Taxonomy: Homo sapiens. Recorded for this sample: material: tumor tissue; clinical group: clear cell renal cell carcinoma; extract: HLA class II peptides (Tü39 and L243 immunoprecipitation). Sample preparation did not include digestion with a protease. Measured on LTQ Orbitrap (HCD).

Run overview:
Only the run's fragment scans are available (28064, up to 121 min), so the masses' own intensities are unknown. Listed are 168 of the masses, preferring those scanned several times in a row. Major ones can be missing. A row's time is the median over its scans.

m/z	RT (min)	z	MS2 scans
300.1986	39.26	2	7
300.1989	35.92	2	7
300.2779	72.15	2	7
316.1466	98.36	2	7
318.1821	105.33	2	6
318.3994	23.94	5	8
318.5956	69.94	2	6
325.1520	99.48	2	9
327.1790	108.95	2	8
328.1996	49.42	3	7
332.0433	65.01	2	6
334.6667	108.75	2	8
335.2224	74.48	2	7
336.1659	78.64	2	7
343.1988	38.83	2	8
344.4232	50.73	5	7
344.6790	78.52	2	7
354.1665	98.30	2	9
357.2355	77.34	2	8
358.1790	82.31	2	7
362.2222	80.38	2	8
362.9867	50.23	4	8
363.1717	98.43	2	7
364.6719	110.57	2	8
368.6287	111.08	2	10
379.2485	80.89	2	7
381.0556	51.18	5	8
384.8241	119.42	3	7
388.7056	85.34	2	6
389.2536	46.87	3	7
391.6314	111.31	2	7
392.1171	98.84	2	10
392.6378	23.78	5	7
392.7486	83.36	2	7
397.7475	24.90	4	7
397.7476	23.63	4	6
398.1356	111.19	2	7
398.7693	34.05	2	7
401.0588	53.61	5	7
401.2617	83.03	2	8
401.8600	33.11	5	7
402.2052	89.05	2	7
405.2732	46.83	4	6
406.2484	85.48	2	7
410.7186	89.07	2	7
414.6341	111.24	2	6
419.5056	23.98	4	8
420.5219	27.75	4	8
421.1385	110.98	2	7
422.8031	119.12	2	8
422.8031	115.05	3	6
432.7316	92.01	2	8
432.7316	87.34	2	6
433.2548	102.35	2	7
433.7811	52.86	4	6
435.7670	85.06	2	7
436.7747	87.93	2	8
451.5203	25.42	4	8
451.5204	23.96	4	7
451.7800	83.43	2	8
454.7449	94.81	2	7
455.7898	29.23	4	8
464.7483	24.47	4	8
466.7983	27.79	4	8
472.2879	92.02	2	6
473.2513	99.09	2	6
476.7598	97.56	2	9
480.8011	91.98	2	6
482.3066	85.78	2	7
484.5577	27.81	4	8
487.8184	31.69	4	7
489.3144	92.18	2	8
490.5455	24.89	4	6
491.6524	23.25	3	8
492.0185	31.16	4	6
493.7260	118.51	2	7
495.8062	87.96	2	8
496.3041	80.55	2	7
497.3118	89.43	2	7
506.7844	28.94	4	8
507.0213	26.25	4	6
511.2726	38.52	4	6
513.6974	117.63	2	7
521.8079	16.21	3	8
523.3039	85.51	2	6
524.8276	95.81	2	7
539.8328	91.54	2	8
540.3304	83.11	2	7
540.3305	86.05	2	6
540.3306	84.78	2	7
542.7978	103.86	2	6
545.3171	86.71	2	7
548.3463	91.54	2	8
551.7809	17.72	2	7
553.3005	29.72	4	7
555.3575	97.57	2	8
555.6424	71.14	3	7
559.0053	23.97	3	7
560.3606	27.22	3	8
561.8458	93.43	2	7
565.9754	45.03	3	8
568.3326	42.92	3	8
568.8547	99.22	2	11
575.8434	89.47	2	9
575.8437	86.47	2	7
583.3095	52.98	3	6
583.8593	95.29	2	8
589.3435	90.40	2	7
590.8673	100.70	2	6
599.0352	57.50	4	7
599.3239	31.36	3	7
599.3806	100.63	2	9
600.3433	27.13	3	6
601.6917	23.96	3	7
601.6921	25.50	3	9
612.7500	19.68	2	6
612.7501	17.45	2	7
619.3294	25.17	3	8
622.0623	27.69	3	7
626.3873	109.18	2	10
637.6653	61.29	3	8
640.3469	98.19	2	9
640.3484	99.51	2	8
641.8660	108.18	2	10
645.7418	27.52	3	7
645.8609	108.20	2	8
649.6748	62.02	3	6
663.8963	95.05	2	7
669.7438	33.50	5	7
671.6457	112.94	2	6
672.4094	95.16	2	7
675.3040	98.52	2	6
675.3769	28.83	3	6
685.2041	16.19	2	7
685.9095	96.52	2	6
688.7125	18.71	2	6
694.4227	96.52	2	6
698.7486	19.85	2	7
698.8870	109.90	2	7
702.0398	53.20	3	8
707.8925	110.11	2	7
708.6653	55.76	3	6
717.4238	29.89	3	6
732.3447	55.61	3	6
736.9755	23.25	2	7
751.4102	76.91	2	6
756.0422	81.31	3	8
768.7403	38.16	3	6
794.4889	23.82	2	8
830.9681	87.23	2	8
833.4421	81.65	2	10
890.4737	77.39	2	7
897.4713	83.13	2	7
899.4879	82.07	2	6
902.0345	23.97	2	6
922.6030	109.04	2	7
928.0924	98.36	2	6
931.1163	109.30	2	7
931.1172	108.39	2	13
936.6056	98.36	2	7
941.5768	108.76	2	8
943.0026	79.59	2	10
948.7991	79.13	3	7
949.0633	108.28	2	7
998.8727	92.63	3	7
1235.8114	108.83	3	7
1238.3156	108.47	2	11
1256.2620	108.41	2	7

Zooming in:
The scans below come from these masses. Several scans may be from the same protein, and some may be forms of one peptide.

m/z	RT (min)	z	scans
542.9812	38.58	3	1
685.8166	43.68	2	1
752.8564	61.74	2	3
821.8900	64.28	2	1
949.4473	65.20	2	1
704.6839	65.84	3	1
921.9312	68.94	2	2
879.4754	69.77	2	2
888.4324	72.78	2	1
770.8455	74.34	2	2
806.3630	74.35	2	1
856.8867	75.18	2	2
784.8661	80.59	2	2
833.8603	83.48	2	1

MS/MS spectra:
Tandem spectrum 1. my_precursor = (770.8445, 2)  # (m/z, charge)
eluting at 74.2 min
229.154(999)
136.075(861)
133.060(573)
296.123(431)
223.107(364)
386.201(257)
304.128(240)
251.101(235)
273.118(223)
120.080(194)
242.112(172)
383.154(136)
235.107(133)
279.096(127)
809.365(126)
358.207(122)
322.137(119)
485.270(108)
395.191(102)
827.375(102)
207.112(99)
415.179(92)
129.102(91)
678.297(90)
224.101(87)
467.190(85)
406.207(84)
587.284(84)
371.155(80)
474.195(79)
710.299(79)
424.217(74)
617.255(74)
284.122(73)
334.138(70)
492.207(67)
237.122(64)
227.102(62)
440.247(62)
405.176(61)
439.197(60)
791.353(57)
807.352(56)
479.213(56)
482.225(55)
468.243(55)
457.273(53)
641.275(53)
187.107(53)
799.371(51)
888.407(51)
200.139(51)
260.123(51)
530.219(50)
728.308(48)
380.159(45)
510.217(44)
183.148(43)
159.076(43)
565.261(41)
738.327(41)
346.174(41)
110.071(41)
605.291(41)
Plausible peptides:
1. ASTYSIDSVSFSYN (99%)
Peak assignments: y1 133.060; y2 296.123; y3 383.154; y4 530.219; y5 617.255; b2 159.076; b3 260.123; b5 510.217; b7 738.327; y2-NH3 279.096; b3-H2O 242.112; b4-H2O 405.176; b5-H2O 492.207; b6-H2O 605.291; b8-H2O 807.352; a5 482.225; internal SFS-H2O 304.128; internal SFS 322.137; internal YSID 479.213; Imm-F 120.080; Imm-Y 136.075

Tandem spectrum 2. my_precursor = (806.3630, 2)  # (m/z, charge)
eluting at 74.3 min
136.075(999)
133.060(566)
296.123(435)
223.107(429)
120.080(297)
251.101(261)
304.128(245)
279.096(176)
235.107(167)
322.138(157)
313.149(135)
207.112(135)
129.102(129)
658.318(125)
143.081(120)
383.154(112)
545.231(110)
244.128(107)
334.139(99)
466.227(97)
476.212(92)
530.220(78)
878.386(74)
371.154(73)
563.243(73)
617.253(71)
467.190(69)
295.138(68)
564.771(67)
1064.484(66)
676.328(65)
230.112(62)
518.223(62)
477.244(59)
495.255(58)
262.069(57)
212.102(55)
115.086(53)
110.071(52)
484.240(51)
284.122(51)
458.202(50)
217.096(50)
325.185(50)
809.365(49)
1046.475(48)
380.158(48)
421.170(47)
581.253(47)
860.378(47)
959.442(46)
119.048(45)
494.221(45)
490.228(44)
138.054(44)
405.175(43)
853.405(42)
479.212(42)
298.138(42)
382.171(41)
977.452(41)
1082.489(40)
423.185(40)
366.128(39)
Against scan 1, this peptide measures about 71.04 Da heavier. Recurring here: scan 1's y1, y2, y3, y4 and y5. Shifted by that mass: that scan's b2 to 230.112 (b3 here), b5 to 581.253 (b6 here), b7 to 809.365 (b8 here).
Plausible peptides:
1. AASTYSIDSVSFSYN (99%)
Peak assignments: y1 133.060; y2 296.123; y3 383.154; y4 530.220; y5 617.253; b2 143.081; b3 230.112; b5 494.221; b6 581.253; b8 809.365; b11 1082.489; y2-NH3 279.096; y3-NH3 366.128; b3-H2O 212.102; b4-H2O 313.149; b5-H2O 476.212; b6-H2O 563.243; b7-H2O 676.328; b9-H2O 878.386; b10-H2O 977.452; b11-H2O 1064.484; a2 115.086; a5 466.227; internal SF-CO 207.112; internal SF-H2O 217.096; internal YS-CO 223.107; internal SF 235.107; internal YS 251.101; internal SFS-H2O 304.128; internal SFS 322.138; internal ASTY 423.185; internal YSID 479.212; Imm-F 120.080; Imm-Y 136.075

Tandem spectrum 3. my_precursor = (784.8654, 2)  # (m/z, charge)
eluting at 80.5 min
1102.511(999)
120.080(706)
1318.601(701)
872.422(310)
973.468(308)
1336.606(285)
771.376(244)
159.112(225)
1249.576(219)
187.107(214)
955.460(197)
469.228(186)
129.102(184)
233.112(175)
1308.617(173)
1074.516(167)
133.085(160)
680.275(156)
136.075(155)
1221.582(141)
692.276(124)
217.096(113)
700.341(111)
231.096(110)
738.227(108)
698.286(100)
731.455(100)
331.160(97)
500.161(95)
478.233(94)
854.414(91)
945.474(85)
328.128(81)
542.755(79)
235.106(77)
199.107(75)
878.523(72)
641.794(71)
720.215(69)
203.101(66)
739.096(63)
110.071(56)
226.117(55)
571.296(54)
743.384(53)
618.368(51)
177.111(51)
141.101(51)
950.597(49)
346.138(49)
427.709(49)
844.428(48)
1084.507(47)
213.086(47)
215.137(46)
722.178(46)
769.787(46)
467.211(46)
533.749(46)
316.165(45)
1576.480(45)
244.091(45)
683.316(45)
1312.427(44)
Plausible peptides:
1. (-17.03)-QGVFREATTEFSVD (99%)
Peak assignments: y2 233.112; y4 467.211; b5 571.296; b6 700.341; b7 771.376; b8 872.422; b9 973.468; b10 1102.511; b11 1249.576; b12 1336.606; b6-NH3 683.316; b8-H2O 854.414; b8-H2O^2 427.709; b9-H2O 955.460; b9-H2O^2 478.233; b10-H2O 1084.507; b10-H2O^2 542.755; b12-H2O 1318.601; a7 743.384; a8 844.428; a9 945.474; a10 1074.516; a11 1221.582; a12 1308.617; internal SV-CO 159.112; internal SV 187.107; internal TT 203.101; internal TE-H2O 213.086; internal FS-H2O 217.096; internal TE 231.096; internal FS 235.106; Imm-F 120.080

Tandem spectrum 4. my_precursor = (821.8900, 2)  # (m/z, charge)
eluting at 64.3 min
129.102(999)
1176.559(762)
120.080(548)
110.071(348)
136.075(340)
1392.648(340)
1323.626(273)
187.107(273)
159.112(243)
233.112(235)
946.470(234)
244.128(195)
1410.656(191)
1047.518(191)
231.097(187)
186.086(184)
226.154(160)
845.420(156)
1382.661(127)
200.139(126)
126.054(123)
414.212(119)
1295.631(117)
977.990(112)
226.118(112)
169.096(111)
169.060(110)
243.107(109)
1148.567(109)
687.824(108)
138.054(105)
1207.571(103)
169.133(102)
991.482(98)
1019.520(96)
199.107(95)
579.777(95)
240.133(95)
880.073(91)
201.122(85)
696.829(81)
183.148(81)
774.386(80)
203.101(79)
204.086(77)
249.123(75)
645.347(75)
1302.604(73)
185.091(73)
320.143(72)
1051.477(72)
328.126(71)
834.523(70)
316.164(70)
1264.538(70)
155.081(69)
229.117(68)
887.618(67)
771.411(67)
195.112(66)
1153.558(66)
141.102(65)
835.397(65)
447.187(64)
Against scan 3, the neutral mass is about 74.05 Da heavier. Recurring here: that scan's y2. Shifted by that mass: scan 3's b5 to 645.347 (b6 here), b6 to 774.386 (b7 here), b7 to 845.420 (b8 here), b8 to 946.470 (b9 here), b9 to 1047.518 (b10 here).
Plausible peptides:
1. GQGVFREATTEFSVD (99%)
Peak assignments: y2 233.112; y3 320.143; b2 186.086; b3 243.107; b6 645.347; b7 774.386; b8 845.420; b9 946.470; b10 1047.518; b11 1176.559; b12 1323.626; b13 1410.656; y12-H2O 1382.661; b2-NH3 169.060; b8-H2O^2 414.212; b11-H2O^2 579.777; b13-H2O 1392.648; b13-H2O^2 696.829; a10 1019.520; a11 1148.567; a12 1295.631; internal SV-CO 159.112; internal SV-H2O 169.096; internal TT-H2O 185.091; internal SV 187.107; internal TT 203.101; internal TE 231.097; Imm-F 120.080

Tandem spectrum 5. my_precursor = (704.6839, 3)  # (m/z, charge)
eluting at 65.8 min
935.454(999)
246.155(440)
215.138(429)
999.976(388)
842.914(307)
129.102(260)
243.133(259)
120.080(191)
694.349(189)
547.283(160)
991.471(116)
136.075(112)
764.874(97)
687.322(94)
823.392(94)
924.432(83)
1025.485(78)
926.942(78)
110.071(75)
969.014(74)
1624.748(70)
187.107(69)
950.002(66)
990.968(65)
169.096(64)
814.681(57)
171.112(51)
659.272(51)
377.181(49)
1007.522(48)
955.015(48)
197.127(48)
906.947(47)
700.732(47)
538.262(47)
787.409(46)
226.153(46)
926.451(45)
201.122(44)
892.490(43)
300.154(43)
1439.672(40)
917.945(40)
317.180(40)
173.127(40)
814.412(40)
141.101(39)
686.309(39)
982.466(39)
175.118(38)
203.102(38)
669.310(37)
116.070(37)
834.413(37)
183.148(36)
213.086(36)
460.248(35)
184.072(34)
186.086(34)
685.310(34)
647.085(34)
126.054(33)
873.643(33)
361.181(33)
Plausible peptides:
1. IEGQGVFREATTEFSVDAR (99%)
Peak assignments: y1 175.118; y2 246.155; y3 361.181; y4 460.248; y5 547.283; y6 694.349; y7 823.392; y8 924.432; y9 1025.485; y13^2 764.874; y14^2 814.412; y15^2 842.914; y16^2 906.947; y17^2 935.454; y18^2 999.976; b2 243.133; b3 300.154; y17-H2O^2 926.451; y17-NH3^2 926.942; y18-H2O^2 990.968; y18-NH3^2 991.471; a2 215.138; internal SV-H2O 169.096; internal GQ 186.086; internal SV 187.107; internal TT 203.102; Imm-F 120.080

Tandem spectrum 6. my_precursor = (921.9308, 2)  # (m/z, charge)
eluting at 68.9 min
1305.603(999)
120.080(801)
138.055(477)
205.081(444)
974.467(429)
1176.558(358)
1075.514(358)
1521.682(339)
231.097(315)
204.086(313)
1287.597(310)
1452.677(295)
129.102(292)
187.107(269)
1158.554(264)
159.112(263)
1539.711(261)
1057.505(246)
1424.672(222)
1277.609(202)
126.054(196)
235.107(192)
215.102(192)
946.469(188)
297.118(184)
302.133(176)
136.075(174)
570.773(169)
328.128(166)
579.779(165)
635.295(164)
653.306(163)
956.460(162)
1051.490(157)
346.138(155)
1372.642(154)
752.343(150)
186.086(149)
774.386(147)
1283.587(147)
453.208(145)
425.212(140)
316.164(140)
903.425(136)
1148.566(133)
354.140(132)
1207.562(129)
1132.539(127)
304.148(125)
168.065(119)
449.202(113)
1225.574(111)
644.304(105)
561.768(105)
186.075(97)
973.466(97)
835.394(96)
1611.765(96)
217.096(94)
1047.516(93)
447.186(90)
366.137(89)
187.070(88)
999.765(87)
Plausible peptides:
1. EGQGVFREATTEFSVDA (99%)
Peak assignments: y2 205.081; y3 304.148; y11 1225.574; y12 1372.642; b2 187.070; b7 774.386; b8 903.425; b9 974.467; b10 1075.514; b11 1176.558; b12 1305.603; b12^2 653.306; b13 1452.677; b14 1539.711; y11-H2O 1207.562; b3-H2O 297.118; b4-H2O 354.140; b5-H2O 453.208; b9-H2O 956.460; b10-H2O 1057.505; b11-H2O 1158.554; b11-H2O^2 579.779; b12-H2O 1287.597; b12-H2O^2 644.304; b14-H2O 1521.682; a9 946.469; a10 1047.516; a11 1148.566; a12 1277.609; a13 1424.672; internal SV-CO 159.112; internal GQ 186.086; internal SV 187.107; internal VD 215.102; internal FS-H2O 217.096; internal TE 231.097; internal FS 235.107; internal EAT 302.133; internal FSVD 449.202; Imm-F 120.080

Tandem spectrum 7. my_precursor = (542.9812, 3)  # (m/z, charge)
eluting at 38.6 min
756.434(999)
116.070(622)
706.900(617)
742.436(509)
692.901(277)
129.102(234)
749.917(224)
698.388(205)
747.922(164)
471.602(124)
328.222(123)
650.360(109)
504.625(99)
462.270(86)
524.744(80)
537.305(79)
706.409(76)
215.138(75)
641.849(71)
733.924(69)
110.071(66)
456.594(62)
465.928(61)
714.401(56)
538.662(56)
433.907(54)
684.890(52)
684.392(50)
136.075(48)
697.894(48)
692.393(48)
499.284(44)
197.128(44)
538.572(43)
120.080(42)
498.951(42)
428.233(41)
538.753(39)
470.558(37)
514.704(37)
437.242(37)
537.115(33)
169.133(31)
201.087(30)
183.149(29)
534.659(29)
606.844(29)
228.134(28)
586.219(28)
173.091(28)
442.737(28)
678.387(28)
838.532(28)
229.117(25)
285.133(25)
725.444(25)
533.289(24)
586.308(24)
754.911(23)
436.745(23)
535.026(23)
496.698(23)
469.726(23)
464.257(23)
Plausible peptides:
1. KAVRVSTEANRSIVP (99%)
Peak assignments: y1 116.070; y2 215.138; y3 328.222; y7 756.434; y13^2 714.401; y14^2 749.917; b11^2 606.844; b12^2 650.360; b13^2 706.900; y2-H2O 197.128; b12-NH3^2 641.849; b13-H2O^2 697.894; b13-NH3^2 698.388; b14-NH3^2 747.922; precursor-NH3^3 537.305; internal EA-CO 173.091; internal EA 201.087

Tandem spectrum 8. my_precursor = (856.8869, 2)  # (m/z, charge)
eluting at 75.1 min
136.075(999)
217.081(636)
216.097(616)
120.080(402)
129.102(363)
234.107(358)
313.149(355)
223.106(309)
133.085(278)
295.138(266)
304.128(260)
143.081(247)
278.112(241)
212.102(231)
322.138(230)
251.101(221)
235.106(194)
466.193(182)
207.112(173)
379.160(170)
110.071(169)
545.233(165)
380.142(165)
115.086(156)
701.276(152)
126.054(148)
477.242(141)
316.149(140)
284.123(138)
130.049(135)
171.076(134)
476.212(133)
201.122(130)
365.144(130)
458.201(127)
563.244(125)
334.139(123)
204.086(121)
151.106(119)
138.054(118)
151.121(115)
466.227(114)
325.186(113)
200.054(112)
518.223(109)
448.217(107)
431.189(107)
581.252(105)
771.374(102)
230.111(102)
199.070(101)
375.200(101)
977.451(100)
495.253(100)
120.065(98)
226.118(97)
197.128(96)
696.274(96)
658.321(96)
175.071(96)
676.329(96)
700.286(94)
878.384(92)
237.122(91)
Compared with scan 2, this peptide measures about 101.05 Da heavier. Shared peaks include that scan's b2, b3 and b6. Shifted by that mass: scan 2's y1 to 234.107 (y2 here).
Plausible peptides:
1. AASTYSIDSVSFSYNT (90%)
Peak assignments: y1 120.065; y2 234.107; b2 143.081; b3 230.111; b6 581.252; y2-H2O 216.097; y2-NH3 217.081; y3-H2O 379.160; y3-NH3 380.142; y4-H2O 466.193; y6-H2O 700.286; y6-NH3 701.276; b3-H2O 212.102; b4-H2O 313.149; b5-H2O 476.212; b6-H2O 563.244; b7-H2O 676.329; b9-H2O 878.384; b10-H2O 977.451; a2 115.086; internal SI 201.122; internal SF-CO 207.112; internal YS-CO 223.106; internal SF 235.106; internal YS 251.101; internal YN 278.112; internal SFS-H2O 304.128; internal SID 316.149; internal SFS 322.138; internal SYN 365.144; Imm-F 120.080; Imm-Y 136.075

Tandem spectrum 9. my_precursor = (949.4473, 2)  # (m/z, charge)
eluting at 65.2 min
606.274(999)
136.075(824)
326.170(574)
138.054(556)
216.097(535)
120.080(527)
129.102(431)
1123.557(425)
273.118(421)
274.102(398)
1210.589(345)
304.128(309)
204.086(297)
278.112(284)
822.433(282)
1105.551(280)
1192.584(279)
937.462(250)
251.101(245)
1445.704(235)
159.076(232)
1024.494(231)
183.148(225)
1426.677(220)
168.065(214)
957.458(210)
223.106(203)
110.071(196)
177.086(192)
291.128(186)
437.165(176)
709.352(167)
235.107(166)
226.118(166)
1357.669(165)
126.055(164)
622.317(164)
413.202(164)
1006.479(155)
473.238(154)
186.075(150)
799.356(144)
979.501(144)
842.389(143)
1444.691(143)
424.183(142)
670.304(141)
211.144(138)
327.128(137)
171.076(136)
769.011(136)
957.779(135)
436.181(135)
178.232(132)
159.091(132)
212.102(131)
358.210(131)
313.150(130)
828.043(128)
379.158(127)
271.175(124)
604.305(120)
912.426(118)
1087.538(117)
Plausible peptides:
1. KAASTYSIDSVSFSYNTG (99%)
Peak assignments: y2 177.086; y3 291.128; b3 271.175; b4 358.210; b6 622.317; b7 709.352; b8 822.433; b9 937.462; b10 1024.494; b11 1123.557; b12 1210.589; b13 1357.669; b14 1444.691; y2-H2O 159.076; y3-H2O 273.118; y3-NH3 274.102; y4-H2O 436.181; y4-NH3 437.165; b6-H2O 604.305; b10-H2O 1006.479; b11-H2O 1105.551; b12-H2O 1192.584; b14-H2O 1426.677; internal NT 216.097; internal YS-CO 223.106; internal SF 235.107; internal YS 251.101; internal YN 278.112; internal YNT 379.158; Imm-F 120.080; Imm-Y 136.075; b14+i 1445.704

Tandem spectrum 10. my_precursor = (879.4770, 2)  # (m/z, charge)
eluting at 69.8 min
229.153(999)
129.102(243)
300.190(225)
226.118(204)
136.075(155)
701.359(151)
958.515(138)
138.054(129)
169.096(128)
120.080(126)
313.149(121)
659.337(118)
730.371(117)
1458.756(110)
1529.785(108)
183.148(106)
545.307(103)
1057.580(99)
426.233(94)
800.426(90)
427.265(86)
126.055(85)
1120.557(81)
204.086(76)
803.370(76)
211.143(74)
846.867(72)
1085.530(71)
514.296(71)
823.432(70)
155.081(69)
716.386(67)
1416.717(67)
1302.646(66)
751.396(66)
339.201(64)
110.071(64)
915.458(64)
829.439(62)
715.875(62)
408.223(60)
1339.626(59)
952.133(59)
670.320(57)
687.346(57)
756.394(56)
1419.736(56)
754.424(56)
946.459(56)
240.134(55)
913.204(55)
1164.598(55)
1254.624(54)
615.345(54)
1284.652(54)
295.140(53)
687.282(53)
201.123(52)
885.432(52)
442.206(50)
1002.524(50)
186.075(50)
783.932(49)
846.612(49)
Plausible peptides:
1. LPQSFQVDTSKAGVAPL (99%)
Peak assignments: y2 229.153; y3 300.190; y10 958.515; y11 1057.580; y14 1419.736; b2 211.143; b3 339.201; b4 426.233; b6 701.359; b7 800.426; b8 915.458; b14 1458.756; b15 1529.785; b4-H2O 408.223; b10-H2O 1085.530; b12-H2O 1284.652; b15-H2O^2 756.394; a2 183.148; internal AP 169.096; internal PQ 226.118; internal PQS-H2O 295.140; internal PQS 313.149; internal PQSFQV 687.346; Imm-F 120.080

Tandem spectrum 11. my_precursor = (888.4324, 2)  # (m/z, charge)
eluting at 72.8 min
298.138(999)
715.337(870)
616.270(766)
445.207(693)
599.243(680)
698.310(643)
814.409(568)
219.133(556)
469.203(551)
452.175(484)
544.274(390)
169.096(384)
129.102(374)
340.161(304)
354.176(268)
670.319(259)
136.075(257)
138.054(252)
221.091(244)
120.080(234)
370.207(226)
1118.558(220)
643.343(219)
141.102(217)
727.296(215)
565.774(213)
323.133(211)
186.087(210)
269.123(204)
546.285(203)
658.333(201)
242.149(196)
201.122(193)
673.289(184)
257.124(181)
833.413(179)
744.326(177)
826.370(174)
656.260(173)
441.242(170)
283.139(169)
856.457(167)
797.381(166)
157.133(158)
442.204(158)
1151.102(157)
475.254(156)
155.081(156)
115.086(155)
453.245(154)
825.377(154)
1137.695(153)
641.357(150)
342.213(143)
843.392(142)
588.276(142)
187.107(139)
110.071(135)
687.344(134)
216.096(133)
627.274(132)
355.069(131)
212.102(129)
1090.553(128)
Plausible peptides:
1. GNPAEFVVNTSNAGAGALS (98%)
Peak assignments: y2 219.133; y6 475.254; y7 546.285; b3 269.123; b4 340.161; b5 469.203; b6 616.270; b7 715.337; b8 814.409; y2-H2O 201.122; b4-NH3 323.133; b5-NH3 452.175; b6-NH3 599.243; b7-NH3 698.310; b8-NH3 797.381; a6 588.276; a7 687.344; internal GAG 186.087; internal GAL 242.149; internal AGAG 257.124; internal NPA 283.139; internal PAE 298.138; internal PAEF 445.207; internal PAEFV 544.274; internal PAEFVV 643.343; Imm-F 120.080

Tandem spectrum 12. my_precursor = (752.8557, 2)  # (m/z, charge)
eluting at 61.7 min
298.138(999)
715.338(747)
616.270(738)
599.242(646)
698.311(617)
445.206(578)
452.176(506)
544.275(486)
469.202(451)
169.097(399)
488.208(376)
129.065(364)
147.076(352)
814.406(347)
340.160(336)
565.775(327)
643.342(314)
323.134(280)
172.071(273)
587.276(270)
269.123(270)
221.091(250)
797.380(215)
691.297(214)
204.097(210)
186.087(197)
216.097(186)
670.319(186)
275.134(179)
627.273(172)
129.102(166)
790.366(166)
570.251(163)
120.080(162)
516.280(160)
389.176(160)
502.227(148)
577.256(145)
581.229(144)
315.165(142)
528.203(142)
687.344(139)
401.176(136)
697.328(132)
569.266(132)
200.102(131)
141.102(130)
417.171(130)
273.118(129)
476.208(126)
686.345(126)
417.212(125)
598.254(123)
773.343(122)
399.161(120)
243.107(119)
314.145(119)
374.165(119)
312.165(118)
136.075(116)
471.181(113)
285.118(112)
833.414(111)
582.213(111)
Against scan 11, the neutral mass is about 271.15 Da lighter. Recurring here: that scan's b3, b4, b5, b6, b7 and b8. Moved by the same mass: that scan's y6 to 204.097 (y3 here), y7 to 275.134 (y4 here).
Plausible peptides:
1. GNPAEFVVNTSNAGAG (99%)
Peak assignments: y2 147.076; y3 204.097; y4 275.134; y5 389.176; y6 476.208; y7 577.256; y8 691.297; y9 790.366; b2 172.071; b3 269.123; b4 340.160; b5 469.202; b6 616.270; b7 715.338; b8 814.406; y2-H2O 129.065; y3-H2O 186.087; y9-NH3 773.343; b4-NH3 323.134; b5-NH3 452.176; b6-H2O 598.254; b6-NH3 599.242; b7-H2O 697.328; b7-NH3 698.311; b8-NH3 797.380; a4 312.165; a7 687.344; internal PA-CO 141.102; internal PA 169.097; internal AGA 200.102; internal NT 216.097; internal NAG 243.107; internal SNA 273.118; internal PAE 298.138; internal NAGA 314.145; internal VNT 315.165; internal TSNA 374.165; internal NTSN 417.171; internal PAEF 445.206; internal PAEFV 544.275; internal PAEFVV 643.342; Imm-F 120.080

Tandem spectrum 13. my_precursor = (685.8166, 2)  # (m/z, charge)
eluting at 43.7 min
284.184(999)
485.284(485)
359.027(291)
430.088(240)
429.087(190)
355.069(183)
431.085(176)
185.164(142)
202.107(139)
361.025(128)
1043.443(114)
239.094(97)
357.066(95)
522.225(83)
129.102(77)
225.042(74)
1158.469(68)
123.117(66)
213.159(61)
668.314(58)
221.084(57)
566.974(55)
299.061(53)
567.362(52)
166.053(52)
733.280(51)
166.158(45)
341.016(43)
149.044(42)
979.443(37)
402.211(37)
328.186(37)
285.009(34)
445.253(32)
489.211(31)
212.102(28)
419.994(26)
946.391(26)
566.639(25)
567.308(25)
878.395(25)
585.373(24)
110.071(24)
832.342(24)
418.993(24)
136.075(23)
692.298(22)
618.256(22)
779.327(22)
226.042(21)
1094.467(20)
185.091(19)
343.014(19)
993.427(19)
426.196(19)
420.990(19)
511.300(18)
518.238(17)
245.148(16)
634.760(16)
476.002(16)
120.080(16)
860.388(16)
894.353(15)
Plausible peptides:
1. IVDPNVDEHSVM(+15.99) (90%)
Peak assignments: y1 166.053; y4 489.211; y5 618.256; y6 733.280; y7 832.342; y8 946.391; y9 1043.443; y9^2 522.225; y10 1158.469; b2 213.159; b3 328.186; y9-CH4SO 979.443; y10-CH4SO 1094.467; a2 185.164; Imm-H 110.071

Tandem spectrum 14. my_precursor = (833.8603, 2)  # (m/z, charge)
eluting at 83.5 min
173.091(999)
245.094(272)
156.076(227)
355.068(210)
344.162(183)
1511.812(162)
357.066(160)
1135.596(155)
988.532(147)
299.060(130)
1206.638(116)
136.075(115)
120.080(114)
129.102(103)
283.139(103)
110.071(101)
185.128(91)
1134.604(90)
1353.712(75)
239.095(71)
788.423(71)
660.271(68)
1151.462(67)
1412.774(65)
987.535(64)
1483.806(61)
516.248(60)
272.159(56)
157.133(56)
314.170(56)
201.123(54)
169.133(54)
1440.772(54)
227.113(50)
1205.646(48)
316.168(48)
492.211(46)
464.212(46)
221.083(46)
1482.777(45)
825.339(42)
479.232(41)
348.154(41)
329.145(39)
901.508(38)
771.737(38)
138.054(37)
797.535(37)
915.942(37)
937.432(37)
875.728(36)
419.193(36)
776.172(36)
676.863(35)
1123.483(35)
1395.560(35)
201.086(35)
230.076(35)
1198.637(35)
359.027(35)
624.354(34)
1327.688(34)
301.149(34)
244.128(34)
Plausible peptides:
1. GDGVYGFEYYPM(+15.99)VPG (99%)
Peak assignments: y2 173.091; y3 272.159; y4 419.193; y5 516.248; b3 230.076; b4 329.145; b5 492.211; b8 825.339; b10 1151.462; b12 1395.560; a4 301.149; a5 464.212; internal PM(+15.99)V 344.162; Imm-F 120.080; Imm-Y 136.075
Likely co-fragmented peptide: LAEFAFSLYRQLAH (2+, m/z 833.44): y1 156.076; b2 185.128; y2 227.113; b3 314.170; y5 624.354; y8 987.535; y9 1134.604; y10 1205.646

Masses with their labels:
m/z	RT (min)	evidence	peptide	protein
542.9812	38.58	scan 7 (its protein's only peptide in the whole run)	KAVRVSTEANRSIVP	RP2 (rests on one peptide)
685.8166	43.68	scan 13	IVDPNVDEHSVM(+15.99)	FLNA (or a close relative)
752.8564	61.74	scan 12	GNPAEFVVNTSNAGAG	FLNA
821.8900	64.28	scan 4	GQGVFREATTEFSVD	FLNA
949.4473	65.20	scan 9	KAASTYSIDSVSFSYNTG	LAMP2
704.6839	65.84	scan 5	IEGQGVFREATTEFSVDAR	FLNA
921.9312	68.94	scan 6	EGQGVFREATTEFSVDA	FLNA
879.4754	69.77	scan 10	LPQSFQVDTSKAGVAPL	FLNA
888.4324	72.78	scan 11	GNPAEFVVNTSNAGAGALS	FLNA
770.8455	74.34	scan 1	ASTYSIDSVSFSYN	LAMP2
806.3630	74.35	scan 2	AASTYSIDSVSFSYN	LAMP2
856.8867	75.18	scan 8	AASTYSIDSVSFSYNT	LAMP2
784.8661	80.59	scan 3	(-17.03)-QGVFREATTEFSVD	FLNA
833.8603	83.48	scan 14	GDGVYGFEYYPM(+15.99)VPG	FLNA

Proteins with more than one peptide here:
- Scans 1, 2, 8 and 9: 4 peptides of Lysosome-associated membrane glycoprotein 2 (LAMP2, P13473). These scans cover residues 104-121 of its 410 residues.
- Scans 3, 4, 5, 6, 10, 11, 12, 13 and 14: 9 peptides of Filamin-A (FLNA, P21333). These scans cover residues 247-258, 534-548, 1265-1283, 1467-1483 and 2445-2463 of its 2647 residues. 1 of the peptides could also come from a close relative.